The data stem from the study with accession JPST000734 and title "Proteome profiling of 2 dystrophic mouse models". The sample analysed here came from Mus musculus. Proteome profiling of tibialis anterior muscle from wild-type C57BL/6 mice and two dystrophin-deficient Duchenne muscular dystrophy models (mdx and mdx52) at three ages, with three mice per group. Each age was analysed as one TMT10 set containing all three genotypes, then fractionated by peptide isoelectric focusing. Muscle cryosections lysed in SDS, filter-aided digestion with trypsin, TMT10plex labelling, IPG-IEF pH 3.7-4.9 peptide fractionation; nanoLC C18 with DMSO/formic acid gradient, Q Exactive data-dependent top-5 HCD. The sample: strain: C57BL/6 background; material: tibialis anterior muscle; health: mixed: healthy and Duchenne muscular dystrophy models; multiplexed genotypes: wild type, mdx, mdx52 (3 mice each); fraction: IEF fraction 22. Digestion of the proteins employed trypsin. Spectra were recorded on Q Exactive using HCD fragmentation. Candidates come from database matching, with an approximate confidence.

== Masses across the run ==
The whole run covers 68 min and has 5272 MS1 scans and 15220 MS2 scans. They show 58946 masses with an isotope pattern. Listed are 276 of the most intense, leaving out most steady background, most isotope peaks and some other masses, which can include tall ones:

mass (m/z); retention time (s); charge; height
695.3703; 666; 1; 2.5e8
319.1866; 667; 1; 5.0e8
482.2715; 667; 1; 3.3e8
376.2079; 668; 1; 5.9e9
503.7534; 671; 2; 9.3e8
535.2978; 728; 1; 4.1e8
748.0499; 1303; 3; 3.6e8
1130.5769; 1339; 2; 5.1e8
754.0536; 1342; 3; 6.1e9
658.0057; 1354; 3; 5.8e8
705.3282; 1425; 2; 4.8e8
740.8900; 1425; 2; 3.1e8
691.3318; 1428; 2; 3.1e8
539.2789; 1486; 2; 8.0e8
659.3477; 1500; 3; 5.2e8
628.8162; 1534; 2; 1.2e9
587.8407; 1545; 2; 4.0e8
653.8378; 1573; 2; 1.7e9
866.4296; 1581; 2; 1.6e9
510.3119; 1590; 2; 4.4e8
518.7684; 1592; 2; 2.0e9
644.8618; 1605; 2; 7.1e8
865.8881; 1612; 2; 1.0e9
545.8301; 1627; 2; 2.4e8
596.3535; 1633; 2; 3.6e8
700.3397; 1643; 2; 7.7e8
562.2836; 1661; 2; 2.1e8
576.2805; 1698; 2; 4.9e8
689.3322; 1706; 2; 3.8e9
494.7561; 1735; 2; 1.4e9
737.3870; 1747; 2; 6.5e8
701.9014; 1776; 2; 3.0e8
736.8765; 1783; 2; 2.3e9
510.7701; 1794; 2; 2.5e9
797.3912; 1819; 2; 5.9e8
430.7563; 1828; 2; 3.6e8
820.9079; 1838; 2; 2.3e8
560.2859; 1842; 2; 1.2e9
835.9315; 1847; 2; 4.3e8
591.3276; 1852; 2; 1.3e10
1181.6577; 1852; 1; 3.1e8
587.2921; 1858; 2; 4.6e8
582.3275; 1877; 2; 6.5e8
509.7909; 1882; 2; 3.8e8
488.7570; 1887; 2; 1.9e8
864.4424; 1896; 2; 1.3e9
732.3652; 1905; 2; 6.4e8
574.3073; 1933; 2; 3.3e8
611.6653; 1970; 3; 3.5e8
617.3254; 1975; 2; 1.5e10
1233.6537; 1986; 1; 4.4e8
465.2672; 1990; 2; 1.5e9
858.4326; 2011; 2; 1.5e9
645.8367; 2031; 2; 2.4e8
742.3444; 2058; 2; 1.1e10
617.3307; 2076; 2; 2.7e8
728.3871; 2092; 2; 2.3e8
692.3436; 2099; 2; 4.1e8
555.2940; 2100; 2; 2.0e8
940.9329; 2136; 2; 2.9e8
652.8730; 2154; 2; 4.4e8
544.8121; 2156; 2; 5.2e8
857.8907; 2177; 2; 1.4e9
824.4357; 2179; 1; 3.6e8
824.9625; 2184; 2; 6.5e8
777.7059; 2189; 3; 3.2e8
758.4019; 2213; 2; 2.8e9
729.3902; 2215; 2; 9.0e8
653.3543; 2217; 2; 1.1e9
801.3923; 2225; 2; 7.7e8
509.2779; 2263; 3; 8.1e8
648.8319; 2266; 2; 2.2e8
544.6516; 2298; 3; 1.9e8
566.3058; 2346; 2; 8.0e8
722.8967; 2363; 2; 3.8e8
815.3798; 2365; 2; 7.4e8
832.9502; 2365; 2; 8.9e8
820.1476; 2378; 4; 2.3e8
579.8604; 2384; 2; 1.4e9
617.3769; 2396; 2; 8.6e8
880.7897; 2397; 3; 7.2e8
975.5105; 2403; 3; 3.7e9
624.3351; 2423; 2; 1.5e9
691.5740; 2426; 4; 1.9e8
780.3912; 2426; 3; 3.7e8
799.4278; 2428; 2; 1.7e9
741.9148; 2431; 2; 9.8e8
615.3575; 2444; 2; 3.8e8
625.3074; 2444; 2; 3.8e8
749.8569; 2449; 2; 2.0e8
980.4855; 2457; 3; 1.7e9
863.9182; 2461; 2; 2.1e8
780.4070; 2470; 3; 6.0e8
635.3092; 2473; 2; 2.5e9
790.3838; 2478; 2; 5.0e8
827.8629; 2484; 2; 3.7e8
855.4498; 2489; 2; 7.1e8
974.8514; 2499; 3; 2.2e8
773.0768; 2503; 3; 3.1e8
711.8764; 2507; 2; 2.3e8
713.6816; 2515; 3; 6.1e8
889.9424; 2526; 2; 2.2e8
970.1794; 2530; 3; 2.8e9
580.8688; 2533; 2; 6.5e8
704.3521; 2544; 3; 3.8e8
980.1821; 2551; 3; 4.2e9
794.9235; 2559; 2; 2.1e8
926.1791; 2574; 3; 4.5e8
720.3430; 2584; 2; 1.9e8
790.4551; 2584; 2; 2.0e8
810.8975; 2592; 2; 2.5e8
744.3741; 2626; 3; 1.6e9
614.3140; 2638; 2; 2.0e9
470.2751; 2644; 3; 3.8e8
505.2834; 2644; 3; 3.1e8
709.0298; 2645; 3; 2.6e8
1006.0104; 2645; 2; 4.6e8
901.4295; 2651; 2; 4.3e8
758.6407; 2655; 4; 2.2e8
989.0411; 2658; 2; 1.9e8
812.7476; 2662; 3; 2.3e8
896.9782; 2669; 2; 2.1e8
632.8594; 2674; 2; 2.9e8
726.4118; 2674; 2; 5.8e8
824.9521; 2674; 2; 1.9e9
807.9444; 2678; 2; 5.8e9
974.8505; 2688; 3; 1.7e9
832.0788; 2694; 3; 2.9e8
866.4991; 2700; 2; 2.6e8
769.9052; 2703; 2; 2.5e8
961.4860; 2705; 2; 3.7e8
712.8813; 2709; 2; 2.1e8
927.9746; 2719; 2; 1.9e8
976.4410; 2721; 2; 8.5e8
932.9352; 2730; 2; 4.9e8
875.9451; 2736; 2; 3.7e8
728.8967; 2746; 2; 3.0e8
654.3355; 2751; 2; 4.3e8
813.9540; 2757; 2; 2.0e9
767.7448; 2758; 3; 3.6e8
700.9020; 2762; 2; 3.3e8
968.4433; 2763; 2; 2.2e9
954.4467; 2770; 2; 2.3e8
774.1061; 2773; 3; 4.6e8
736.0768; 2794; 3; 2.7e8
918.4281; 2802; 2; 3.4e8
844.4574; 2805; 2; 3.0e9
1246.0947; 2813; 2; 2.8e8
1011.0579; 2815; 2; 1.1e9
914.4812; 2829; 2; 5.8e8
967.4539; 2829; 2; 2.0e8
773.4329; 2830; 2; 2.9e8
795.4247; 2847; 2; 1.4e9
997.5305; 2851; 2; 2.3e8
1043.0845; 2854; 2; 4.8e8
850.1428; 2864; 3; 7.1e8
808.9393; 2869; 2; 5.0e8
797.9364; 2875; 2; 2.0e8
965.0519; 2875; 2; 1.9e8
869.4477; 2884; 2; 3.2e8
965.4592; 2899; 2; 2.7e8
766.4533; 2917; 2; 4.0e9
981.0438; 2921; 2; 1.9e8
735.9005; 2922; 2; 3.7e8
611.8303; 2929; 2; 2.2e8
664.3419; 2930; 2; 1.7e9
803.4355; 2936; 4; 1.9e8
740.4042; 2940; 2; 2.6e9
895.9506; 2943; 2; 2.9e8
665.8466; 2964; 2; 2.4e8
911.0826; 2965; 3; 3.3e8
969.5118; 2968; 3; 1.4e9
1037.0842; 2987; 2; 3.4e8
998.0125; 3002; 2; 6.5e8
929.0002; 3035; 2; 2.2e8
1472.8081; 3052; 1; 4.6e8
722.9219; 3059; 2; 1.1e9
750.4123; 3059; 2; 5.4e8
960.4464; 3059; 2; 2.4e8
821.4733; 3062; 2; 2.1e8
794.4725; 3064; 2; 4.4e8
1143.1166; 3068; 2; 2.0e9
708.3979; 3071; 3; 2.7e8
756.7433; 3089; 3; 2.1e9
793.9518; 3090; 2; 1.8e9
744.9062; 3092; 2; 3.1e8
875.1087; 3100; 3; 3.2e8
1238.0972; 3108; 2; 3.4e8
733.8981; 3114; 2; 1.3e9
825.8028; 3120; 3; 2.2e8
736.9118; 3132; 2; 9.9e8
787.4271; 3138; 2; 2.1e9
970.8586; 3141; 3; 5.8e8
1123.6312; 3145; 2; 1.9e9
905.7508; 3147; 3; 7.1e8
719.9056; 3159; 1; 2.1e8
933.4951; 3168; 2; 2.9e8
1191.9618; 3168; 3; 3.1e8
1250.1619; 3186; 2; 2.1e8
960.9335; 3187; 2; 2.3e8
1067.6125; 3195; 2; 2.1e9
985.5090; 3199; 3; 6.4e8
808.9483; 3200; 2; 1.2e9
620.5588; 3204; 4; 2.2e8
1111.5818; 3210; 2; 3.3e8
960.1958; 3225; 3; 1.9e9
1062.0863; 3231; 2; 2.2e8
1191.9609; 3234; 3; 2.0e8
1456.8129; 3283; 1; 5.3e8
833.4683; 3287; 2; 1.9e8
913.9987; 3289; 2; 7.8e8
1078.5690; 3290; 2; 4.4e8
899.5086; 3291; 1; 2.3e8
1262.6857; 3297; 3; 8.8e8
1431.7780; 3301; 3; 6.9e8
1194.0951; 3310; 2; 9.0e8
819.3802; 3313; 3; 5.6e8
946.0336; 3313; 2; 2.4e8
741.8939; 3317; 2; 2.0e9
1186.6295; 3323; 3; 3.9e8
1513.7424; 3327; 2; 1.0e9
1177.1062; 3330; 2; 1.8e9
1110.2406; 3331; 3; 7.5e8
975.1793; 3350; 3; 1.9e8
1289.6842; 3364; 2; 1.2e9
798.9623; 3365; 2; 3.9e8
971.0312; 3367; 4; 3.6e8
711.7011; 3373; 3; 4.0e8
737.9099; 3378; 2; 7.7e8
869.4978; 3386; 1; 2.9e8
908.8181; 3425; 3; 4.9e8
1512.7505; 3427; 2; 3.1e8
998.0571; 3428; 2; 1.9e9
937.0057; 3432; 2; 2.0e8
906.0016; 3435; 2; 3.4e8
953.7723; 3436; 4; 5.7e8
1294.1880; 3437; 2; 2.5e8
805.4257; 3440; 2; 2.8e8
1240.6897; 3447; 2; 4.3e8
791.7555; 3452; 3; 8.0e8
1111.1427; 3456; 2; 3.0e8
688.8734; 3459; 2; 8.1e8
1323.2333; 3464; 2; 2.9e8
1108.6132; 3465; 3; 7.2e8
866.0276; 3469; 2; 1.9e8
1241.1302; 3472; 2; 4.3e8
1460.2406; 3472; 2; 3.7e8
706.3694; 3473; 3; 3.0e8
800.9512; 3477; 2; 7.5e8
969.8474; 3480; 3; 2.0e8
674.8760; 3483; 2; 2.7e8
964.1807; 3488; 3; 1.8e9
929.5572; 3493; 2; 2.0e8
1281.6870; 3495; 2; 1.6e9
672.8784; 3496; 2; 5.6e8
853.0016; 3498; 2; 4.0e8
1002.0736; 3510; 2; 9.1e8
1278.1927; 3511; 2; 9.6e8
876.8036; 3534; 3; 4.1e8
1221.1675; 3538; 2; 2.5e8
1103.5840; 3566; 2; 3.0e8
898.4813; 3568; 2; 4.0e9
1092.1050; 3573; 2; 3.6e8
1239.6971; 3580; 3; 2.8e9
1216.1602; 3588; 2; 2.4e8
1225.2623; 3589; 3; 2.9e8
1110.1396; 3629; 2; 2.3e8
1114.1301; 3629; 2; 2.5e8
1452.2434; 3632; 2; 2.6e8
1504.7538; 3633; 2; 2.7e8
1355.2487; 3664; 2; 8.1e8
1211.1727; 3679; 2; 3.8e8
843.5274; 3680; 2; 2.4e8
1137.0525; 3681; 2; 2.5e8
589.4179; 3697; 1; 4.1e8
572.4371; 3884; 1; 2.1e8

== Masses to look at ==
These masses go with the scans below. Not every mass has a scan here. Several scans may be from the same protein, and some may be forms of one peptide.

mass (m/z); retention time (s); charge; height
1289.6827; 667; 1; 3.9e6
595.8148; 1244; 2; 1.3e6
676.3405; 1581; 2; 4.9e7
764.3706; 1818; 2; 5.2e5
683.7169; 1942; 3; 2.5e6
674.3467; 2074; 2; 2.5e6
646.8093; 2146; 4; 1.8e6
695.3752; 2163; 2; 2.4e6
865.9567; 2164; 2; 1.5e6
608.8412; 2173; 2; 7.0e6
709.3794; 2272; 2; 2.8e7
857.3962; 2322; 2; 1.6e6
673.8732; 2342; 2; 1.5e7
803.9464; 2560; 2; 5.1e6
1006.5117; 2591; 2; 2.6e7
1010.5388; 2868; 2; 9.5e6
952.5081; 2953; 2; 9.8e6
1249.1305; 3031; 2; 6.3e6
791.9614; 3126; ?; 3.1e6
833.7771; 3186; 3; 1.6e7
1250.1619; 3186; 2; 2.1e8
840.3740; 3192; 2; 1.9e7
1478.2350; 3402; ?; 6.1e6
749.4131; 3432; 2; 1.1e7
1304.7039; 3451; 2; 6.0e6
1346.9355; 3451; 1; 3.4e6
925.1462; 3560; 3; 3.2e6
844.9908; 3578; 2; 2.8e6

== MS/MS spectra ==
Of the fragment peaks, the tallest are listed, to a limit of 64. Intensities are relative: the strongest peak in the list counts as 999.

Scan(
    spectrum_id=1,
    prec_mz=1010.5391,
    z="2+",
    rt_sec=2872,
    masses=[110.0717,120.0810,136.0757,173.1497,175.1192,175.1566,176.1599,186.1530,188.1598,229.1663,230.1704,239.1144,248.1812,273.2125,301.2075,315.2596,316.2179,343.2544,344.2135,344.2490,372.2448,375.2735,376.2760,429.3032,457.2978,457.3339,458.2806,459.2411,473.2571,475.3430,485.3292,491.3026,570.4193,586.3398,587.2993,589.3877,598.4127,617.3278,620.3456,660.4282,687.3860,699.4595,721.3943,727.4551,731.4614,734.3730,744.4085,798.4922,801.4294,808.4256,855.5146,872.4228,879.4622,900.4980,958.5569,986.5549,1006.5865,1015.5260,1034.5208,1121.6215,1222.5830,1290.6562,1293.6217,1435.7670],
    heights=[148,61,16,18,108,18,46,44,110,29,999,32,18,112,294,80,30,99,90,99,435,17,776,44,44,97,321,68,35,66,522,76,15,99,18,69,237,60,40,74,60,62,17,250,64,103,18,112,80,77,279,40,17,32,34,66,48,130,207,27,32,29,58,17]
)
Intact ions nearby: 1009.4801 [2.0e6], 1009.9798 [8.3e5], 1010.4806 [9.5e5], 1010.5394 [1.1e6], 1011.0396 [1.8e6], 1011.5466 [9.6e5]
ID: (+229.16)-AALLEAGMPESTEDK(+229.16) (confidence 99%)
Fragment ions:
230.1704: cleaved tag
273.2125: a1
301.2075: b1
344.2490: a2
372.2448: b2
376.2760: y1
457.3339: a3
485.3292: b3
491.3026: y2
570.4193: a4
598.4127: b4
620.3456: y3
699.4595: a5
721.3943: y4
727.4551: b5
798.4922: b6
808.4256: y5
855.5146: b7
958.5569: a8
986.5549: b8
1034.5208: y7
1222.5830: y9
1293.6217: y10

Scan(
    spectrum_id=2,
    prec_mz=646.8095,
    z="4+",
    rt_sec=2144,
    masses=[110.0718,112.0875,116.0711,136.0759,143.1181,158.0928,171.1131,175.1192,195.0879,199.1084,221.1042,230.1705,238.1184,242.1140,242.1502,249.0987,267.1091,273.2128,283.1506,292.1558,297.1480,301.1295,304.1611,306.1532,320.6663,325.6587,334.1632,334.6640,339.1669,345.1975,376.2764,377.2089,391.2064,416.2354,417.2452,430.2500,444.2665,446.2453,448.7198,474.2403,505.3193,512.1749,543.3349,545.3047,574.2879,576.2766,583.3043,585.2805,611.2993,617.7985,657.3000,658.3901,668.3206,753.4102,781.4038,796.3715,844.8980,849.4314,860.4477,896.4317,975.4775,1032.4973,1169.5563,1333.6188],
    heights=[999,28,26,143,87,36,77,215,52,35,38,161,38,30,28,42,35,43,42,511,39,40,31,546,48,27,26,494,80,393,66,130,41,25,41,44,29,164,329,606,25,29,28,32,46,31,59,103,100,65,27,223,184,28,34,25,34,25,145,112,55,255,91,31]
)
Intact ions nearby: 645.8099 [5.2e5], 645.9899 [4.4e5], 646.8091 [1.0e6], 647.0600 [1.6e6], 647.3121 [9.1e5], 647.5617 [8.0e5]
ID: (+229.16)-DEHGIDPTGTYHGDSDLQLER (confidence 99%)
Fragment ions:
110.0718: Imm-H
112.0875: Imm-R-NH3
136.0759: Imm-Y
143.1181: int(GI-CO)
158.0928: y1-NH3
171.1131: int(GI)
175.1192: y1
195.0879: int(HG)
199.1084: int(PT)
230.1705: cleaved tag
242.1502: int(LQ)
249.0987: int(EH-H2O)
267.1091: int(EH)
297.1480: b3-H2O++
301.1295: int(YH)
304.1611: y2
306.1532: b3++
325.6587: b4-H2O++
334.6640: b4++
345.1975: b1
391.2064: b5++
417.2452: y3
446.2453: a2
448.7198: b6++
474.2403: b2
545.3047: y4
576.2766: b9++
583.3043: a3
585.2805: y10++
611.2993: b3
617.7985: b10-H2O++
657.3000: int(PTGTYH)
658.3901: y5
668.3206: b4
753.4102: a5
781.4038: b5
796.3715: y14++
844.8980: y15++
860.4477: y7
896.4317: b6
975.4775: y8
1032.4973: y9
1169.5563: y10

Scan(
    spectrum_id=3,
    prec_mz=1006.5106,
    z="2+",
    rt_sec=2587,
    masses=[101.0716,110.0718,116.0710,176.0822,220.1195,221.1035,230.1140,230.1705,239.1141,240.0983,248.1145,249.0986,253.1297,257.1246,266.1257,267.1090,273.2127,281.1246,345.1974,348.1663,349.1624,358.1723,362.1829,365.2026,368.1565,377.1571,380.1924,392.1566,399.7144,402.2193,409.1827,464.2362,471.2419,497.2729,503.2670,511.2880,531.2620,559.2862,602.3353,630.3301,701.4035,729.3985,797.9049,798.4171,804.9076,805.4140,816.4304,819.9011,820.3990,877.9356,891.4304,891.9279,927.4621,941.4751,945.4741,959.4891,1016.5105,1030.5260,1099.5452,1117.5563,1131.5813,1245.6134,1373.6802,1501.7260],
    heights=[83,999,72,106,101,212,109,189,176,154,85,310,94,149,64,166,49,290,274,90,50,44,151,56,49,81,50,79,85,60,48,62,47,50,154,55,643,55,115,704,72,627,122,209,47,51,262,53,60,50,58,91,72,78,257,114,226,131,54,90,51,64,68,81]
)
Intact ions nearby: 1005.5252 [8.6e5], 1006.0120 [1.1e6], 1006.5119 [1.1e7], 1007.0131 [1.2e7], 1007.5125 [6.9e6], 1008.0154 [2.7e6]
ID: (+229.16)-DGEVVSEATQQQHE(+14.02)VL (confidence 90%)
Fragment ions:
101.0716: Imm-Q
110.0718: Imm-H
230.1140: int(TQ)
230.1705: cleaved tag
253.1297: int(HE(+14.02)-CO)
257.1246: int(QQ)
266.1257: int(QH)
281.1246: int(HE(+14.02))
345.1974: b1
358.1723: int(TQQ)
362.1829: int(HE(+14.02)V-H2O)
380.1924: int(HE(+14.02)V)
402.2193: b2
409.1827: int(QHE(+14.02))
503.2670: a3
511.2880: y4
531.2620: b3
602.3353: a4
630.3301: b4
701.4035: a5
729.3985: b5
798.4171: b6-H2O
816.4304: b6
819.9011: b13++
820.3990: b13++ M+1
891.4304: b14++
891.9279: b14++ M+1
927.4621: b7-H2O
945.4741: b7
1016.5105: b8
1099.5452: b9-H2O
1117.5563: b9
1245.6134: b10
1373.6802: b11
1501.7260: b12

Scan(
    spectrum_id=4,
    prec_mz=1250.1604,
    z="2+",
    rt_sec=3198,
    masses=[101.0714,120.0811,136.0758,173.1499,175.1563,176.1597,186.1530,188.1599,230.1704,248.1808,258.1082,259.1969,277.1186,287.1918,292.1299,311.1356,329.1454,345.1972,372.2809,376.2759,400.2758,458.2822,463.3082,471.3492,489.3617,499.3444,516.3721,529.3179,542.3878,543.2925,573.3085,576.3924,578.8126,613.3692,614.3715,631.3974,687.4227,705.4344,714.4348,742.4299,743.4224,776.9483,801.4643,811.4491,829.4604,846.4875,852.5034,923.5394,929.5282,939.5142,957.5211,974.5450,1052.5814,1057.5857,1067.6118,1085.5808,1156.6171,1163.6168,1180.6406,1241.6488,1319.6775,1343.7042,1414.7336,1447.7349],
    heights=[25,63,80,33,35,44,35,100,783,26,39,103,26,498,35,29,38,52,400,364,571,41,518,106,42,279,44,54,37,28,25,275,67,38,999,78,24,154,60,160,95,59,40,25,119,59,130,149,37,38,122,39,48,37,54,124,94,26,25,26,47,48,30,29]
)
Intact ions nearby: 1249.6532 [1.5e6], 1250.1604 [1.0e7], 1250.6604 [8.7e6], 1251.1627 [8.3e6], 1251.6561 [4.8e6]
ID: (+229.16)-GIVDQSQQAYQEAFEISK(+229.16) (confidence 99%)
Fragment ions:
101.0714: Imm-Q
120.0811: Imm-F
136.0758: Imm-Y
230.1704: cleaved tag
258.1082: int(QE)
259.1969: a1
277.1186: int(FE)
287.1918: b1
292.1299: int(YQ)
311.1356: int(QEA-H2O)
329.1454: int(QEA)
372.2809: a2
376.2759: y1
400.2758: b2
463.3082: y2
471.3492: a3
499.3444: b3
576.3924: y3
614.3715: b4
687.4227: y4-H2O
705.4344: y4
714.4348: a5
742.4299: b5
801.4643: a6
811.4491: b6-H2O
829.4604: b6
852.5034: y5
923.5394: y6
929.5282: a7
939.5142: b7-H2O
957.5211: b7
1052.5814: y7
1057.5857: a8
1085.5808: b8
1156.6171: b9
1163.6168: y8-NH3
1180.6406: y8
1241.6488: p-NH3++
1319.6775: b10
1343.7042: y9
1414.7336: y10
1447.7349: b11

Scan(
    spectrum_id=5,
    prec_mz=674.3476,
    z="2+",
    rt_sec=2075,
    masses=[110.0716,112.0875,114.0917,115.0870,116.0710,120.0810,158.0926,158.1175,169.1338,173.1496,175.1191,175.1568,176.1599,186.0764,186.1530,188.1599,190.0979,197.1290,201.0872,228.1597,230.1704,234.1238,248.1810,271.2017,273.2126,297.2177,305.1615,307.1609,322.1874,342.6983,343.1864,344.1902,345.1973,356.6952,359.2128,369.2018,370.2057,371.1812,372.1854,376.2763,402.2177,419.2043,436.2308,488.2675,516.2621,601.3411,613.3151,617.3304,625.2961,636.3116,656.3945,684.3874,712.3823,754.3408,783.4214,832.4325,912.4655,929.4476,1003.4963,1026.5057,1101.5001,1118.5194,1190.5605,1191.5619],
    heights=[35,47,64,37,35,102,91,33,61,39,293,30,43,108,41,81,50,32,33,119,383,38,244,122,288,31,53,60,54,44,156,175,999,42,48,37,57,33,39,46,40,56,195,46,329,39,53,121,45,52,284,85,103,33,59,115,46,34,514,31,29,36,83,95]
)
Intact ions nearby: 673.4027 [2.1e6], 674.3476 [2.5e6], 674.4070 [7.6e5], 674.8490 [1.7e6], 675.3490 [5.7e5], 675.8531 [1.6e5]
ID: (+229.16)-N(+0.98)GNPVAENFR (confidence 99%)
Fragment ions:
112.0875: Imm-R-NH3
120.0810: Imm-F
158.0926: y1-NH3
169.1338: int(PV-CO)
175.1191: y1
197.1290: int(PV)
201.0872: int(AE)
230.1704: cleaved tag
305.1615: y2-NH3
322.1874: y2
345.1973: b1
402.2177: b2
419.2043: y3-NH3
436.2308: y3
488.2675: a3
516.2621: b3
613.3151: b4
636.3116: y5
684.3874: a5
712.3823: b5
783.4214: b6
832.4325: y7
912.4655: b7
929.4476: y8-NH3
1003.4963: y9
1026.5057: b8

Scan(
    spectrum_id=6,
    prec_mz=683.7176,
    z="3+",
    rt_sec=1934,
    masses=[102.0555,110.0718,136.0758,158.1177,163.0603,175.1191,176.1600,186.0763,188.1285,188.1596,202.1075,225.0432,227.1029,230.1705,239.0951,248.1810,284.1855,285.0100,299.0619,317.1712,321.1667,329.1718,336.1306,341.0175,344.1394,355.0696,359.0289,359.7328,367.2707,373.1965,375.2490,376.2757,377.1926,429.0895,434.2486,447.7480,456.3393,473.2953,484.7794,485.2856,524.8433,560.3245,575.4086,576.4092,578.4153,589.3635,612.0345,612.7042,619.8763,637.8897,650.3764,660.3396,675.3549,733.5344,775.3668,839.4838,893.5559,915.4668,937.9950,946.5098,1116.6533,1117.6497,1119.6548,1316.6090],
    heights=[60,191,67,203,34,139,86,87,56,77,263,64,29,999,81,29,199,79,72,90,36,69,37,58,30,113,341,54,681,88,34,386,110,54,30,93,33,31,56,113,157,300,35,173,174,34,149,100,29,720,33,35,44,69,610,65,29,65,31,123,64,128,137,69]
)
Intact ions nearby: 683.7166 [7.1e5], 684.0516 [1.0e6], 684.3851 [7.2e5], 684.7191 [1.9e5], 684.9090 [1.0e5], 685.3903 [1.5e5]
ID: (+229.16)-DSK(+100.02)DPESLDK(+229.16)K(+229.16) (confidence 90%)
Fragment ions:
102.0555: Imm-E
230.1705: cleaved tag
367.2707: y2++
376.2757: y1
524.8433: y5++
589.3635: y6++
637.8897: y7++
660.3396: b3
733.5344: y2
775.3668: b4
1316.6090: b9

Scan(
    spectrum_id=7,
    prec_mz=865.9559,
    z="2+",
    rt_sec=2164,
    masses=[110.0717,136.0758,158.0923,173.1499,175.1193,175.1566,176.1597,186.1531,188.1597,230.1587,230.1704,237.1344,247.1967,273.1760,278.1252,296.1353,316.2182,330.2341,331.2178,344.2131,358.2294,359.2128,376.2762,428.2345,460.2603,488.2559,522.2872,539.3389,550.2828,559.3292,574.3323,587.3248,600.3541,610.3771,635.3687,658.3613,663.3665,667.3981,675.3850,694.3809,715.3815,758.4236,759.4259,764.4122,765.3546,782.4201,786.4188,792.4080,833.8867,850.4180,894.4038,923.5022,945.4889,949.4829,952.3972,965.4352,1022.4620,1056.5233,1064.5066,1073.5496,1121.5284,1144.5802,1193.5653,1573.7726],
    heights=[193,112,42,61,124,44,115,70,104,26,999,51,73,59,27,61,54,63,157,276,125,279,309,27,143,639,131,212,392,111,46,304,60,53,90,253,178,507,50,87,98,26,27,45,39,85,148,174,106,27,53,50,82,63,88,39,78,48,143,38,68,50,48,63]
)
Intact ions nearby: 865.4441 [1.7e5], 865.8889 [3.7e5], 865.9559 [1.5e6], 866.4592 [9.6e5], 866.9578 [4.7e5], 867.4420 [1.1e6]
ID: (+229.16)-EEVAQYDGAYK(+229.16) (confidence 99%)
Fragment ions:
136.0758: Imm-Y
230.1704: cleaved tag
331.2178: a1
359.2128: b1
376.2762: y1
460.2603: a2
488.2559: b2
539.3389: y2
559.3292: a3
587.3248: b3
610.3771: y3
658.3613: b4
667.3981: y4
758.4236: a5
764.4122: y5-H2O
782.4201: y5
786.4188: b5
945.4889: y6
949.4829: b6
1056.5233: y7-NH3
1064.5066: b7
1073.5496: y7
1121.5284: b8
1144.5802: y8

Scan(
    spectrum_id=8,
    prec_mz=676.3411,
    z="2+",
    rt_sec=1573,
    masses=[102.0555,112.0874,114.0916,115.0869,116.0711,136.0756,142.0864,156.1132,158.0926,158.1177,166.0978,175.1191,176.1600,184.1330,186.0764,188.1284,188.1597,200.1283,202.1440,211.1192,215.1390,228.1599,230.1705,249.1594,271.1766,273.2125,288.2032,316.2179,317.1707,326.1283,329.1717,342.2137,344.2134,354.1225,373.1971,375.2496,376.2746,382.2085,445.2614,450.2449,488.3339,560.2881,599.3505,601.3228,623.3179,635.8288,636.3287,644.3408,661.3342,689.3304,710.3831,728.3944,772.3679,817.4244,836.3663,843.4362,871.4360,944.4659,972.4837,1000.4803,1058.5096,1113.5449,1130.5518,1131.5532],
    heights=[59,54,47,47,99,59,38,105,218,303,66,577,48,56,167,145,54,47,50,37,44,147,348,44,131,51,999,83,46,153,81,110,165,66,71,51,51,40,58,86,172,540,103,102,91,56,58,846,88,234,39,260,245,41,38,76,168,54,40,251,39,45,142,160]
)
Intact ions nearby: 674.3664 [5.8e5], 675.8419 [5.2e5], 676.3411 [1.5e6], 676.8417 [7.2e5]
ID: (+229.16)-NTDEM(+15.99)VELR (confidence 99%)
Fragment ions:
102.0555: Imm-E
112.0874: Imm-R-NH3
158.0926: y1-NH3
175.1191: y1
230.1705: cleaved tag
271.1766: y2-NH3
288.2032: y2
316.2179: a1
344.2134: b1
445.2614: b2
560.2881: b3
599.3505: y5-CH4SO
644.3408: p-CH4SO++
661.3342: a4
689.3304: b4
728.3944: y6-CH4SO
772.3679: b5-CH4SO
836.3663: b5
871.4360: b6-CH4SO
944.4659: y8-CH4SO
1000.4803: b7-CH4SO

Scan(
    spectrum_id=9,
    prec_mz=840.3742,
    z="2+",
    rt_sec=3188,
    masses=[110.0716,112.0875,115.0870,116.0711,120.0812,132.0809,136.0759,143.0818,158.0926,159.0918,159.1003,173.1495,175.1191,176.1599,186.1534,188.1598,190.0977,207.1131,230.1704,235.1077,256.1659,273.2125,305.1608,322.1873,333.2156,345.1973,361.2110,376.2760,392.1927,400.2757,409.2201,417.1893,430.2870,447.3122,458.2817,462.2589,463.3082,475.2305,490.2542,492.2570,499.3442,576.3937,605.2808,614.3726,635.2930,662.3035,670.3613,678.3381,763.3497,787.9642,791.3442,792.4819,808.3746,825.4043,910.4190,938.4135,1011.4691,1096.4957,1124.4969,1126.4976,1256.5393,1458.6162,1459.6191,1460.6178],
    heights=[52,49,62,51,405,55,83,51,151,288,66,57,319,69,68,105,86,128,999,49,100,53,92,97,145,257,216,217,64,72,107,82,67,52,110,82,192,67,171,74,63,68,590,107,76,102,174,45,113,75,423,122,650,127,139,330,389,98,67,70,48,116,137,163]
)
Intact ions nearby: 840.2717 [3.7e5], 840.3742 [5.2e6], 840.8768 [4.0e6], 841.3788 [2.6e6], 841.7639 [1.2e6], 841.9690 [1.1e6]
ID: (+229.16)-MEDGEFWM(+15.99)SFR (confidence 99%)
Fragment ions:
112.0875: Imm-R-NH3
120.0812: Imm-F
158.0926: y1-NH3
159.0918: Imm-W
175.1191: y1
230.1704: cleaved tag
305.1608: y2-NH3
322.1873: y2
333.2156: a1
361.2110: b1
392.1927: y3-NH3
409.2201: y3
462.2589: a2
490.2542: b2
492.2570: y4-CH4SO
605.2808: b3
662.3035: b4
678.3381: y5-CH4SO
763.3497: a5
791.3442: b5
808.3746: p-CH4SO++
825.4043: y6-CH4SO
910.4190: a6
938.4135: b6
1011.4691: y8-CH4SO
1096.4957: a7
1124.4969: b7
1126.4976: y9-CH4SO

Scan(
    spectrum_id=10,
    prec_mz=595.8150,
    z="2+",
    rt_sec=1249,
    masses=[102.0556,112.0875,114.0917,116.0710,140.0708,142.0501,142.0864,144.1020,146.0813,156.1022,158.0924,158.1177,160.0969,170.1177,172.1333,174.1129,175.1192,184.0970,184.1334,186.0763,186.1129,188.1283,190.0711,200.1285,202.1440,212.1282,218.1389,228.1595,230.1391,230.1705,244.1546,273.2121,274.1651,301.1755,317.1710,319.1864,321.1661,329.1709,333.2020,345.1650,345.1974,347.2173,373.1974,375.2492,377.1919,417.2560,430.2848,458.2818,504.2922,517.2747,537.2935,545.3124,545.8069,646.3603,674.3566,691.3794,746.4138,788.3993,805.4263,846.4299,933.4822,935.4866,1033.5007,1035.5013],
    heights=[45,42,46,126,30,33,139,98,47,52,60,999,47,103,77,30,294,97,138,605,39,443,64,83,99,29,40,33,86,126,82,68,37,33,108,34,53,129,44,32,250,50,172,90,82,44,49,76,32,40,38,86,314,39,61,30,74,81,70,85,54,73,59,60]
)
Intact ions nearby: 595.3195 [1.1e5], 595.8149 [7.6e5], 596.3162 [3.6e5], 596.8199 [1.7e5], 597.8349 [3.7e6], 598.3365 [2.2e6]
ID: (+229.16)-DISENK(+100.02)R (confidence 90%)
Fragment ions:
102.0556: Imm-E
112.0875: Imm-R-NH3
158.0924: y1-NH3
175.1192: y1
230.1705: cleaved tag
345.1974: b1
430.2848: a2
458.2818: b2
517.2747: y3
545.3124: b3
646.3603: a4
674.3566: b4
788.3993: b5
846.4299: y6

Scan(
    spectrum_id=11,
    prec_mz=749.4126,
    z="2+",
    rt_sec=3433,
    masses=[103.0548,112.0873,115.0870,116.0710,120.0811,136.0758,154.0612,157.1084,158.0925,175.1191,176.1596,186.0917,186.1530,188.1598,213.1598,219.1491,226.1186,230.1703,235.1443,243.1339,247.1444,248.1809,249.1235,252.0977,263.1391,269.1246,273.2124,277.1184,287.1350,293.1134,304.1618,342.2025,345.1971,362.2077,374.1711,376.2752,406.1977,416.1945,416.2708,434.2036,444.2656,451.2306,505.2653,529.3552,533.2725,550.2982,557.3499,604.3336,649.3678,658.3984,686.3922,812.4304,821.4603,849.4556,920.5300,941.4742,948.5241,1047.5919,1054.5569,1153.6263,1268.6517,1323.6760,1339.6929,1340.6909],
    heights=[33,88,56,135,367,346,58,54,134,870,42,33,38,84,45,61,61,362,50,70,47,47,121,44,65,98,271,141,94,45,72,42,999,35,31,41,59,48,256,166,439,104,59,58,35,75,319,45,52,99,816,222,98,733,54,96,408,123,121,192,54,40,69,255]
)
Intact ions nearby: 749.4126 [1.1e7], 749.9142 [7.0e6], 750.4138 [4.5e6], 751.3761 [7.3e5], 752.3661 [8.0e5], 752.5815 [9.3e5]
ID: (+229.16)-DVLEYVVFER (confidence 99%)
Fragment ions:
112.0873: Imm-R-NH3
120.0811: Imm-F
136.0758: Imm-Y
157.1084: y1-H2O
158.0925: y1-NH3
175.1191: y1
213.1598: int(VL)
219.1491: int(VF-CO)
230.1703: cleaved tag
235.1443: int(YV-CO)
243.1339: int(LE)
247.1444: int(VF)
249.1235: int(FE-CO)
263.1391: int(YV)
277.1184: int(FE)
287.1350: y2-NH3
293.1134: int(EY)
304.1618: y2
342.2025: int(VLE)
345.1971: b1
362.2077: int(YVV)
406.1977: int(LEY)
416.2708: a2
434.2036: y3-NH3
444.2656: b2
451.2306: y3
505.2653: int(VLEY)
529.3552: a3
533.2725: y4-NH3
550.2982: y4
557.3499: b3
649.3678: y5
658.3984: a4
686.3922: b4
812.4304: y6
821.4603: a5
849.4556: b5
920.5300: a6
941.4742: y7
948.5241: b6
1047.5919: b7
1054.5569: y8
1153.6263: y9

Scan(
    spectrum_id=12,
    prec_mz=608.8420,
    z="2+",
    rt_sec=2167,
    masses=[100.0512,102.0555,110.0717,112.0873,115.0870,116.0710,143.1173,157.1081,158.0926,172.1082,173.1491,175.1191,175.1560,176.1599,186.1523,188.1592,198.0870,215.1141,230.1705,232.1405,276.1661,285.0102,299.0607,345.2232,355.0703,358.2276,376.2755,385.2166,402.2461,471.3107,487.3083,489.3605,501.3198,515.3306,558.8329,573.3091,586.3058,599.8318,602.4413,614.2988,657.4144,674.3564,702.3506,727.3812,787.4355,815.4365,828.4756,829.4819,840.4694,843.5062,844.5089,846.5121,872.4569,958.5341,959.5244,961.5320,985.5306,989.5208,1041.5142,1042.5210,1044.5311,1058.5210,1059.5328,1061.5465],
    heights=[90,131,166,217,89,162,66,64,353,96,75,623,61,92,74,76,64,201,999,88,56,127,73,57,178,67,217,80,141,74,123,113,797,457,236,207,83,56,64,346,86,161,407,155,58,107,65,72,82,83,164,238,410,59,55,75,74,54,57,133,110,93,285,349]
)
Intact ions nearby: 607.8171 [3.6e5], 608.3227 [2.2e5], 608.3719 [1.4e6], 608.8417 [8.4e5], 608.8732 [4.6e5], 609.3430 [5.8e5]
ID: (+229.16)-DK(+100.02)ELGLGR (confidence 90%)
Fragment ions:
102.0555: Imm-E
112.0873: Imm-R-NH3
157.1081: y1-H2O
158.0926: y1-NH3
175.1191: y1
215.1141: y2-NH3
230.1705: cleaved tag
232.1405: y2
345.2232: y3
385.2166: y4-NH3
402.2461: y4
515.3306: y5
573.3091: b2
599.8318: p-H2O++
674.3564: a3
702.3506: b3
787.4355: a4
815.4365: b4
872.4569: b5

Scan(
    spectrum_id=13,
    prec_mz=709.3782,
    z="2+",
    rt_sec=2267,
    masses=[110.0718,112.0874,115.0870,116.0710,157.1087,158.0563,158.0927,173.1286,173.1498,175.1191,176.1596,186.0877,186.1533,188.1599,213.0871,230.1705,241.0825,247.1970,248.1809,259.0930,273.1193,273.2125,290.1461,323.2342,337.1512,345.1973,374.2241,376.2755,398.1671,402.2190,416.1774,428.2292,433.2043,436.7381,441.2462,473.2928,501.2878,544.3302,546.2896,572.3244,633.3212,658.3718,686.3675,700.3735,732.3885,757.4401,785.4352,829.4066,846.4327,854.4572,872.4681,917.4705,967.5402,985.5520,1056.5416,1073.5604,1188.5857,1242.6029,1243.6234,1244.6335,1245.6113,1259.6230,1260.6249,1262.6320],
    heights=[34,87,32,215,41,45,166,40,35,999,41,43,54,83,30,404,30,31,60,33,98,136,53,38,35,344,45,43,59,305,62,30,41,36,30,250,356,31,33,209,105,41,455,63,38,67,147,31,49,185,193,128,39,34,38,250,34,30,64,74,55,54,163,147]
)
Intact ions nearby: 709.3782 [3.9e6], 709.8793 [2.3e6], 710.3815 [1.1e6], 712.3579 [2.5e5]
ID: (+229.16)-DGVANVSIE(+14.02)DR (confidence 90%)
Fragment ions:
112.0874: Imm-R-NH3
157.1087: y1-H2O
158.0927: y1-NH3
175.1191: y1
186.0877: int(AN)
230.1705: cleaved tag
241.0825: int(E(+14.02)D-H2O)
259.0930: int(E(+14.02)D)
273.1193: y2-NH3
290.1461: y2
345.1973: b1
374.2241: a2
402.2190: b2
416.1774: y3-NH3
433.2043: y3
473.2928: a3
501.2878: b3
544.3302: a4
546.2896: y4
572.3244: b4
633.3212: y5
658.3718: a5
686.3675: b5
700.3735: p-H2O++
732.3885: y6
757.4401: a6
785.4352: b6
829.4066: y7-NH3
846.4327: y7
854.4572: b7-H2O
872.4681: b7
917.4705: y8
967.5402: b8-H2O
985.5520: b8
1056.5416: y10-NH3
1073.5604: y10

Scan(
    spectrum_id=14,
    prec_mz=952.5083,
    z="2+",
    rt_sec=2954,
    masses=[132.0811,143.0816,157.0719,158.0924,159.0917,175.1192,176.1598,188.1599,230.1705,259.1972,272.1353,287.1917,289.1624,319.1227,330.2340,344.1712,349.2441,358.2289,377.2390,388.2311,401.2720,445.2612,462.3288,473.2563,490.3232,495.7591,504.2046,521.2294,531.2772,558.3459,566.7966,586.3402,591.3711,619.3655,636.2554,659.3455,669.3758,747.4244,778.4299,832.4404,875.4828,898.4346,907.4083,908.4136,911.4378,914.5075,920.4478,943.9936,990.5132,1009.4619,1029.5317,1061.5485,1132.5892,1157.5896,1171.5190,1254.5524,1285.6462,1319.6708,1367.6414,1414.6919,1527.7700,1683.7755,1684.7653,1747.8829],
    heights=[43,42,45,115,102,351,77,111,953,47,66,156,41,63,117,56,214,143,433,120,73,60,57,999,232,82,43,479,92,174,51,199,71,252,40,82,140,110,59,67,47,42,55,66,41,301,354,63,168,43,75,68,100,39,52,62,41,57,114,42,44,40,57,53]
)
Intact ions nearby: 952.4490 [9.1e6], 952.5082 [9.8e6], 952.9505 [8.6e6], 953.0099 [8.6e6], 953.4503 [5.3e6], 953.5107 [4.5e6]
ID: (+229.16)-FLEQQN(+0.98)AALAAEVNR (confidence 99%)
Fragment ions:
158.0924: y1-NH3
175.1192: y1
230.1705: cleaved tag
272.1353: y2-NH3
289.1624: y2
349.2441: a1
377.2390: b1
388.2311: y3
462.3288: a2
490.3232: b2
591.3711: a3
619.3655: b3
659.3455: y6
747.4244: b4
875.4828: b5
914.5075: y9
943.9936: p-NH3++
990.5132: b6
1029.5317: y10
1061.5485: b7
1132.5892: b8
1157.5896: y11
1285.6462: y12
1414.6919: y13
1527.7700: y14

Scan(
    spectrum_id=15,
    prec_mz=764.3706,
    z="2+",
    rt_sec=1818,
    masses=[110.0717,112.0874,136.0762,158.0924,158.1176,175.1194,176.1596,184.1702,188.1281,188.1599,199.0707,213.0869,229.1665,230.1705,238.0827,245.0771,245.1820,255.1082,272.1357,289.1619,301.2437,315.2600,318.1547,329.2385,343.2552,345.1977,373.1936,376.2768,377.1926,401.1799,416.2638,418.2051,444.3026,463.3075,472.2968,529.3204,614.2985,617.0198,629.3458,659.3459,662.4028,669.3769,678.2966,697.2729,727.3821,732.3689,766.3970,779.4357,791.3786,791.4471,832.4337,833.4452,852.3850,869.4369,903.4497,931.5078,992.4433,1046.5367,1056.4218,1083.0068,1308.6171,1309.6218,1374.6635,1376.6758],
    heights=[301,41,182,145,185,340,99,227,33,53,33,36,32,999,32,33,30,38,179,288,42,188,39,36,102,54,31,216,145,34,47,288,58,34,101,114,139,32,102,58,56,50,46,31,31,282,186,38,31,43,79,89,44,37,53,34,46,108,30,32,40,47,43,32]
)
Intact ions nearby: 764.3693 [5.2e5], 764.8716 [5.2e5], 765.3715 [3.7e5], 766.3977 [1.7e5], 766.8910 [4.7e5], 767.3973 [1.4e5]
ID: (+229.16)-IEGM(+15.99)GYVDENR (confidence 99%)
Fragment ions:
112.0874: Imm-R-NH3
136.0762: Imm-Y
158.0924: y1-NH3
175.1194: y1
230.1705: cleaved tag
272.1357: y2-NH3
289.1619: y2
315.2600: a1
343.2552: b1
401.1799: y3-NH3
418.2051: y3
444.3026: a2
472.2968: b2
529.3204: b3
669.3769: b5-CH4SO
732.3689: p-CH4SO++
852.3850: y7
931.5078: b7-CH4SO
992.4433: y9-CH4SO
1046.5367: b8-CH4SO

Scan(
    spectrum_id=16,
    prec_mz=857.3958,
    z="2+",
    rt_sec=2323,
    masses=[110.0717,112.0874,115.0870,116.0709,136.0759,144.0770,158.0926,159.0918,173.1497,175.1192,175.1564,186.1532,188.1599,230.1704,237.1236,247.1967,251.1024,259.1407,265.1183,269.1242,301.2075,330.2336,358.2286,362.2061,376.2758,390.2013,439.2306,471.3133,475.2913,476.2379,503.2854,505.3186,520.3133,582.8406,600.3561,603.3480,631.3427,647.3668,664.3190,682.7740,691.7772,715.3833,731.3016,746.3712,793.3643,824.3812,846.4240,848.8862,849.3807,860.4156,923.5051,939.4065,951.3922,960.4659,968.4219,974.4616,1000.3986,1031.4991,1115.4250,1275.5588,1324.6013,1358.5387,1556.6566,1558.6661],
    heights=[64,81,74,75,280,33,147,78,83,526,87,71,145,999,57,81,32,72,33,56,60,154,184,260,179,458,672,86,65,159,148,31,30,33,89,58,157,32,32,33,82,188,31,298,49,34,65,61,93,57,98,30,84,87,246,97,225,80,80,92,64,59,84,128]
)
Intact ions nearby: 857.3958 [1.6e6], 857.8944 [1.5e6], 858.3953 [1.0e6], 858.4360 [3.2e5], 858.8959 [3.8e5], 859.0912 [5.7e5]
ID: (+229.16)-C(+57.02)LQDNNWDYTR (confidence 99%)
Fragment ions:
112.0874: Imm-R-NH3
136.0759: Imm-Y
158.0926: y1-NH3
159.0918: Imm-W
175.1192: y1
230.1704: cleaved tag
237.1236: int(YT-CO)
259.1407: y2-NH3
265.1183: int(YT)
362.2061: a1
390.2013: b1
439.2306: y3
475.2913: a2
503.2854: b2
603.3480: a3
631.3427: b3
746.3712: b4
848.8862: p-NH3++
849.3807: p-NH3++ M+1
860.4156: b5
951.3922: y7-NH3
968.4219: y7
974.4616: b6
1275.5588: b8
1324.6013: y10
Probably co-isolated: (+229.16)-QLEDMNAYC(+57.02)GER [z=2] - b2 471.3133, b3 600.3561, b4 715.3833, b5 846.4240, b6 960.4659, y8 1000.3986, b7 1031.4991, y9 1115.4250

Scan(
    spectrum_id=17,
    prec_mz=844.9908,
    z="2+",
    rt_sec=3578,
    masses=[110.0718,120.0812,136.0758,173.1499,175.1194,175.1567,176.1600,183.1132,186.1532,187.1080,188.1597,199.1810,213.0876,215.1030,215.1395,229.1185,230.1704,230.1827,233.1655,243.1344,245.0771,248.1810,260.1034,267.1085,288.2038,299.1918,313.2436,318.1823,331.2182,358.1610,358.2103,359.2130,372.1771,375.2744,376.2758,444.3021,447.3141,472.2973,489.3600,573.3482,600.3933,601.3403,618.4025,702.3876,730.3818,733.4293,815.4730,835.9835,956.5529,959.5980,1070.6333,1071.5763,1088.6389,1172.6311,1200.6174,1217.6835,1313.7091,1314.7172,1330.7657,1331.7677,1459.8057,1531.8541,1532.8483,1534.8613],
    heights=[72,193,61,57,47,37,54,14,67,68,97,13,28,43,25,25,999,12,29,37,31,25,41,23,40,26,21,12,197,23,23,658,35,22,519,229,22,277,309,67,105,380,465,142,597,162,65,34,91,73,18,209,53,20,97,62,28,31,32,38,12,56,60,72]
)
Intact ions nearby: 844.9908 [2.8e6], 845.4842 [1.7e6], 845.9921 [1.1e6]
ID: unidentified

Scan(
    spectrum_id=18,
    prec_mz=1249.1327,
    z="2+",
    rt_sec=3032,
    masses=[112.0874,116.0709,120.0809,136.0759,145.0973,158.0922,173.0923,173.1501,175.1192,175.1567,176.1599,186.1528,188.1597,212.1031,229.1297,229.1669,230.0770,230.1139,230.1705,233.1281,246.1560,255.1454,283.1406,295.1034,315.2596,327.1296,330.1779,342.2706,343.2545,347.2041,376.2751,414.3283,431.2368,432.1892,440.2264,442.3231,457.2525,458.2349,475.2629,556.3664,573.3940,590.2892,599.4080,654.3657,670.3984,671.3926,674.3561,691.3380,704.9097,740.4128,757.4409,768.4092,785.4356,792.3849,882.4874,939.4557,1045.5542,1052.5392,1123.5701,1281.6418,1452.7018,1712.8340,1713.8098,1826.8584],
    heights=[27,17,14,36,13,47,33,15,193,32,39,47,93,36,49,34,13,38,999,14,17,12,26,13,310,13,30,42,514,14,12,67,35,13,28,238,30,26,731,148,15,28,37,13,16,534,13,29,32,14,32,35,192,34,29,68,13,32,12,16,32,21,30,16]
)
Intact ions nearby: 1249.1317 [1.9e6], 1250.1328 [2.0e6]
ID: (+229.16)-IVNDNPYGNGTAIFTTN(+0.98)GATAR (confidence 99%)
Fragment ions:
112.0874: Imm-R-NH3
120.0809: Imm-F
136.0759: Imm-Y
145.0973: int(TA-CO)
158.0922: y1-NH3
173.0923: int(TA)
175.1192: y1
212.1031: int(NP)
229.1297: y2-NH3
230.0770: int(ND)
230.1139: int(GTA)
230.1705: cleaved tag
246.1560: y2
315.2596: a1
327.1296: int(DNP)
330.1779: y3-NH3
343.2545: b1
347.2041: y3
414.3283: a2
432.1892: int(NPYG)
442.3231: b2
457.2525: y5-H2O
458.2349: y5-NH3
475.2629: y5
556.3664: b3
590.2892: y6
654.3657: b4-NH3
671.3926: b4
691.3380: y7
757.4409: a5
768.4092: b5-NH3
785.4356: b5
792.3849: y8
882.4874: b6
939.4557: y9
1045.5542: b7
1052.5392: y10
1123.5701: y11
1281.6418: y13
1452.7018: y15
1712.8340: y17
1826.8584: y18

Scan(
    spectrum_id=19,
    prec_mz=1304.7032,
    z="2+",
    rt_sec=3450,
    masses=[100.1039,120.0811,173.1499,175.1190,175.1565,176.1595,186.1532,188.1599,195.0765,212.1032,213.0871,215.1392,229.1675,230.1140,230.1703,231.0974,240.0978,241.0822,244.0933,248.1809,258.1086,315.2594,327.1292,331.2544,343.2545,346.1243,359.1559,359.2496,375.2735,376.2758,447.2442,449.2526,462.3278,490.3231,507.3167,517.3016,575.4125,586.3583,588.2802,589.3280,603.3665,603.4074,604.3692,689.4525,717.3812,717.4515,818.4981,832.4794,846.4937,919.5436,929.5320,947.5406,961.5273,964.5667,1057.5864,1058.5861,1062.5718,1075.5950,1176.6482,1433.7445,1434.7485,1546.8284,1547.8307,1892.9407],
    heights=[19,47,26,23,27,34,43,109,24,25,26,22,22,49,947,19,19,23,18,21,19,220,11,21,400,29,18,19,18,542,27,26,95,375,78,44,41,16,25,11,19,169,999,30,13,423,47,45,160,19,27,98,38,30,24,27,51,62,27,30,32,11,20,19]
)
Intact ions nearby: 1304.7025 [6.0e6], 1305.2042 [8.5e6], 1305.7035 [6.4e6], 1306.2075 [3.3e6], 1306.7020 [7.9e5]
ID: (+229.16)-LFLNETQTQEITEDIPMK(+229.16) (confidence 99%)
Fragment ions:
120.0811: Imm-F
212.1032: int(TQ-H2O)
213.0871: int(ET-H2O)
215.1392: int(IT)
230.1140: int(TQ)
230.1703: cleaved tag
231.0974: int(ET)
240.0978: int(QE-H2O)
244.0933: int(NE)
258.1086: int(QE)
315.2594: a1
343.2545: b1
346.1243: int(TED)
359.1559: int(ETQ)
359.2496: y1-NH3
376.2758: y1
462.3278: a2
490.3231: b2
507.3167: y2
575.4125: a3
586.3583: y3-H2O
603.4074: b3
604.3692: y3
689.4525: a4
717.4515: b4
818.4981: a5
832.4794: y5
846.4937: b5
919.5436: a6
929.5320: b6-H2O
947.5406: b6
961.5273: y6
1057.5864: b7-H2O
1058.5861: b7-H2O M+1
1062.5718: y7
1075.5950: b7
1176.6482: b8
1433.7445: b10
1434.7485: b10 M+1
1546.8284: b11

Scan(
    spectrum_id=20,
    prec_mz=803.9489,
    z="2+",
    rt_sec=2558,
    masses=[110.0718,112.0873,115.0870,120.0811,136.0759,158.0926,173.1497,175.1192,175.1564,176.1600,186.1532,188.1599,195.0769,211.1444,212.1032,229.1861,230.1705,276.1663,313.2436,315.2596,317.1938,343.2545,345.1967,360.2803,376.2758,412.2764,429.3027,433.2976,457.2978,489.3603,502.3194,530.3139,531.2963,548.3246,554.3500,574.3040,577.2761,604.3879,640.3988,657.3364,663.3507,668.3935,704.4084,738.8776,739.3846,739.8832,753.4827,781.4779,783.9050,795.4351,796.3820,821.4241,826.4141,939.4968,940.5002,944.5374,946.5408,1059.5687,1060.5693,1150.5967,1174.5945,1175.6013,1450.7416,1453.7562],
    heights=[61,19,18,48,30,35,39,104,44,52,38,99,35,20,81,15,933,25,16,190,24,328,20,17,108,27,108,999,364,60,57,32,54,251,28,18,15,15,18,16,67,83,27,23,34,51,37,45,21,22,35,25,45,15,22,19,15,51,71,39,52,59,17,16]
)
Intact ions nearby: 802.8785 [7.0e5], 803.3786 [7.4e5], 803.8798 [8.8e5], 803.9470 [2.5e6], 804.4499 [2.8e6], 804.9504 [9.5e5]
ID: (+229.16)-LNPNLYDN(+0.98)GK(+229.16) (confidence 99%)
Fragment ions:
136.0759: Imm-Y
212.1032: int(NP)
230.1705: cleaved tag
315.2596: a1
343.2545: b1
376.2758: y1
429.3027: a2
433.2976: y2
457.2978: b2
530.3139: y3-H2O
531.2963: y3-NH3
548.3246: y3
554.3500: b3
640.3988: a4
663.3507: y4
668.3935: b4
753.4827: a5
781.4779: b5
795.4351: p-NH3++
826.4141: y5
939.4968: y6
944.5374: b6
1059.5687: b7
1150.5967: y8
1174.5945: b8
1175.6013: b8 M+1

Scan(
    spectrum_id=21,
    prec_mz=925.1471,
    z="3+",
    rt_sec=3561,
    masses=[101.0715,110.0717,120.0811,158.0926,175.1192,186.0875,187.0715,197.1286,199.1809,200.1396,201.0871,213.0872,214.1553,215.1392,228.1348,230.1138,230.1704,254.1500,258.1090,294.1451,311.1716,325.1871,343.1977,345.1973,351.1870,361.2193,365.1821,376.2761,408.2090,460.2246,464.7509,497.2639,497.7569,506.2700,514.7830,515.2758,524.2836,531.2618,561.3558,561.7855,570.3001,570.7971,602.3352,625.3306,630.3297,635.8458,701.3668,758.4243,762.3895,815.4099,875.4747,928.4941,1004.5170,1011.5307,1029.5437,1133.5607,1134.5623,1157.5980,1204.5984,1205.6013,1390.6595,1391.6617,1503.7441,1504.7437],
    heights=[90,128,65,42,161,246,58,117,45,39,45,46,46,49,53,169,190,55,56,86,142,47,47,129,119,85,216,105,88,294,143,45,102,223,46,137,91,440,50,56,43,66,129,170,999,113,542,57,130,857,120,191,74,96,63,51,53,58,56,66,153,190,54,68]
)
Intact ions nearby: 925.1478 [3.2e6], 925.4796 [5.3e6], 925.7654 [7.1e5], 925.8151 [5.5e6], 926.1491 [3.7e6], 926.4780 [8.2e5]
ID: (+229.16)-DDAVANLTQLIGEAEELHTYSVR (confidence 99%)
Fragment ions:
101.0715: Imm-Q
110.0717: Imm-H
158.0926: y1-NH3
175.1192: y1
186.0875: int(AN)
187.0715: int(DA)
197.1286: int(LT-H2O)
200.1396: int(NL-CO)
201.0871: int(EA)
215.1392: int(LT)
228.1348: int(NL)
230.1138: int(TQ)
230.1704: cleaved tag
258.1090: int(GEA)
325.1871: int(LTQ-H2O)
343.1977: int(LTQ)
345.1973: b1
361.2193: y3
460.2246: b2
506.2700: y4-H2O
524.2836: y4
531.2618: b3
602.3352: a4
625.3306: y5
630.3297: b4
701.3668: b5
762.3895: y6
815.4099: b6
875.4747: y7
928.4941: b7
1004.5170: y8
1011.5307: b8-H2O
1029.5437: b8
1133.5607: y9
1134.5623: y9 M+1
1157.5980: b9
1204.5984: y10
1205.6013: y10 M+1
1390.6595: y12
1391.6617: y12 M+1
1503.7441: y13
1504.7437: y13 M+1

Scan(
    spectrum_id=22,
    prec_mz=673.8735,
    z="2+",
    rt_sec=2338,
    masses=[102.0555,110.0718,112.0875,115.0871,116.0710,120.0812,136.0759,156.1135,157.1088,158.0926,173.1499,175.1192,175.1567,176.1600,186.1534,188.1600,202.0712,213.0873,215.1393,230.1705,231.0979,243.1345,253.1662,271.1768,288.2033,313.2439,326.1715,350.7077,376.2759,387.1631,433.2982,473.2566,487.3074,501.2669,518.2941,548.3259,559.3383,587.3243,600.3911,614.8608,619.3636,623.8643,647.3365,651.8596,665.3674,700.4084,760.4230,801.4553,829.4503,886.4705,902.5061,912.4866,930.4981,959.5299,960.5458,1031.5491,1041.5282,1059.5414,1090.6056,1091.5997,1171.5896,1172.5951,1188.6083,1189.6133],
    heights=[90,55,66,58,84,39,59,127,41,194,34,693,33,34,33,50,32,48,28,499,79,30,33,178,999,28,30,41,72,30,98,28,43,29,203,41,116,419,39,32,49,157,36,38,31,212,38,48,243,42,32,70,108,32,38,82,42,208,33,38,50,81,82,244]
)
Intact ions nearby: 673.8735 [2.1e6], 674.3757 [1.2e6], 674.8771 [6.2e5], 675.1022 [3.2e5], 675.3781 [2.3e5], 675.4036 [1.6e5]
ID: (+229.16)-EK(+100.02)IETELR (confidence 90%)
Fragment ions:
102.0555: Imm-E
112.0875: Imm-R-NH3
157.1088: y1-H2O
158.0926: y1-NH3
175.1192: y1
213.0873: int(ET-H2O)
215.1393: int(IE-CO)
230.1705: cleaved tag
231.0979: int(ET)
243.1345: int(IE)
271.1768: y2-NH3
288.2033: y2
501.2669: y4-NH3
518.2941: y4
587.3243: b2
647.3365: y5
700.4084: b3
760.4230: y6
801.4553: a4
829.4503: b4
902.5061: a5
912.4866: b5-H2O
930.4981: b5
1031.5491: a6
1041.5282: b6-H2O
1059.5414: b6

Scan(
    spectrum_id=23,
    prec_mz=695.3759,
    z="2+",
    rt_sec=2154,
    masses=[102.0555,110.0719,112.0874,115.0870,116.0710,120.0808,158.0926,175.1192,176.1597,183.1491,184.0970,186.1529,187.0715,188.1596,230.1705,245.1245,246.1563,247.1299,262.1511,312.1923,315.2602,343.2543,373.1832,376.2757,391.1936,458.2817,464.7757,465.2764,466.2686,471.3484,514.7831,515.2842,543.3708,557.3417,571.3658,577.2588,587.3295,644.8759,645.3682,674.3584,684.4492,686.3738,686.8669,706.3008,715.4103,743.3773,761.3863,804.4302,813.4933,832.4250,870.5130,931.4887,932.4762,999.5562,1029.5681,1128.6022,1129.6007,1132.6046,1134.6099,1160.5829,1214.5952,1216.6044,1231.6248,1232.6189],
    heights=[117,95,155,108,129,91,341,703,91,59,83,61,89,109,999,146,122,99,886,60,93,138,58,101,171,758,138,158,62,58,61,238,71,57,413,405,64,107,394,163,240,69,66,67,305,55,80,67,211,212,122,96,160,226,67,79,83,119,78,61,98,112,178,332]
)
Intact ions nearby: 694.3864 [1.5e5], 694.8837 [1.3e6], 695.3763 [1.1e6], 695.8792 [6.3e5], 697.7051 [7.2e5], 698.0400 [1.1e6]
ID: (+229.16)-K(+100.02)LLEGEESR (confidence 90%)
Fragment ions:
102.0555: Imm-E
112.0874: Imm-R-NH3
158.0926: y1-NH3
175.1192: y1
187.0715: int(EG)
230.1705: cleaved tag
245.1245: y2-NH3
262.1511: y2
373.1832: y3-H2O
391.1936: y3
458.2817: b1
543.3708: a2
571.3658: b2
577.2588: y5
684.4492: b3
686.3738: p-H2O++
686.8669: p-NH3++
706.3008: y6
813.4933: b4
870.5130: b5
932.4762: y8
999.5562: b6
1128.6022: b7
1129.6007: b7 M+1

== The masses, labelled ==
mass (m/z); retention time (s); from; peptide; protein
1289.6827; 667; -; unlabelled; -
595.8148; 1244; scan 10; (+229.16)-DISENK(+100.02)R; Hspa8
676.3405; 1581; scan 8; (+229.16)-NTDEM(+15.99)VELR; Hnrnpk
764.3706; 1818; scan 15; (+229.16)-IEGM(+15.99)GYVDENR; Map4
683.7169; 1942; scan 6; (+229.16)-DSK(+100.02)DPESLDK(+229.16)K(+229.16); Map4
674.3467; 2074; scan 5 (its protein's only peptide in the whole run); (+229.16)-N(+0.98)GNPVAENFR; Ptgr2 (rests on one peptide)
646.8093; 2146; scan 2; (+229.16)-DEHGIDPTGTYHGDSDLQLER; Tubb4b (or a close relative)
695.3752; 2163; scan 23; (+229.16)-K(+100.02)LLEGEESR; Des (or a close relative)
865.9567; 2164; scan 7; (+229.16)-EEVAQYDGAYK(+229.16); Pdhb
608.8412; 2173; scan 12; (+229.16)-DK(+100.02)ELGLGR; Capn1
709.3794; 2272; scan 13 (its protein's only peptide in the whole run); (+229.16)-DGVANVSIE(+14.02)DR; Sod1 (rests on one peptide)
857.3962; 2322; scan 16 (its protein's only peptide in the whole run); (+229.16)-C(+57.02)LQDNNWDYTR; Nxf1 (rests on one peptide)
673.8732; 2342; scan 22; (+229.16)-EK(+100.02)IETELR; Ywhaz
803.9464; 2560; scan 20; (+229.16)-LNPNLYDN(+0.98)GK(+229.16); Ube2o
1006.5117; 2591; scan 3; (+229.16)-DGEVVSEATQQQHE(+14.02)VL; Des
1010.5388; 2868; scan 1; (+229.16)-AALLEAGMPESTEDK(+229.16); Ube2o
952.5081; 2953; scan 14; (+229.16)-FLEQQN(+0.98)AALAAEVNR; Des
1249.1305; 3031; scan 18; (+229.16)-IVNDNPYGNGTAIFTTN(+0.98)GATAR; Aldh6a1
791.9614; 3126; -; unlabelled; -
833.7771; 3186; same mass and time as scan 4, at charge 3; (+229.16)-GIVDQSQQAYQEAFEISK(+229.16); Ywhaz
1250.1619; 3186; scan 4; (+229.16)-GIVDQSQQAYQEAFEISK(+229.16); Ywhaz
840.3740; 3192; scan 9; (+229.16)-MEDGEFWM(+15.99)SFR; Capn1
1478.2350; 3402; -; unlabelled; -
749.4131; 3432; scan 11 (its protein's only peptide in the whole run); (+229.16)-DVLEYVVFER; Mrpl45 (rests on one peptide)
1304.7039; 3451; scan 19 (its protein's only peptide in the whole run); (+229.16)-LFLNETQTQEITEDIPMK(+229.16); Iars1 (rests on one peptide)
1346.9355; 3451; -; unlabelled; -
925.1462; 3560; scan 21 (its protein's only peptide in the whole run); (+229.16)-DDAVANLTQLIGEAEELHTYSVR; Ap1g2 (rests on one peptide)
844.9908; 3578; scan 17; unlabelled; -

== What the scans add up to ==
- Scans 1 and 20: 2 peptides of (E3-independent) E2 ubiquitin-conjugating enzyme UBE2O (Ube2o, Q6ZPJ3). These scans cover residues 1026-1035 and 1274-1288 of its 1288 residues.
- Scans 3, 14 and 23: 3 peptides of Desmin (Des, P31001). These scans cover residues 127-141, 406-414 and 454-469 of its 469 residues. 1 of the peptides could also come from a close relative.
- Scans 4 and 22: 2 peptides of 14-3-3 protein zeta/delta (Ywhaz, P63101). These scans cover residues 84-91 and 140-157 of its 245 residues.
- Scans 6 and 15: 2 peptides of Microtubule-associated protein (Map4, A0A0G2JFH2). These scans cover residues 721-731 and 960-970 of its 1441 residues.
- Scans 9 and 12: 2 peptides of Calpain-1 catalytic subunit (Capn1, O35350). These scans cover residues 23-30 and 329-339 of its 713 residues.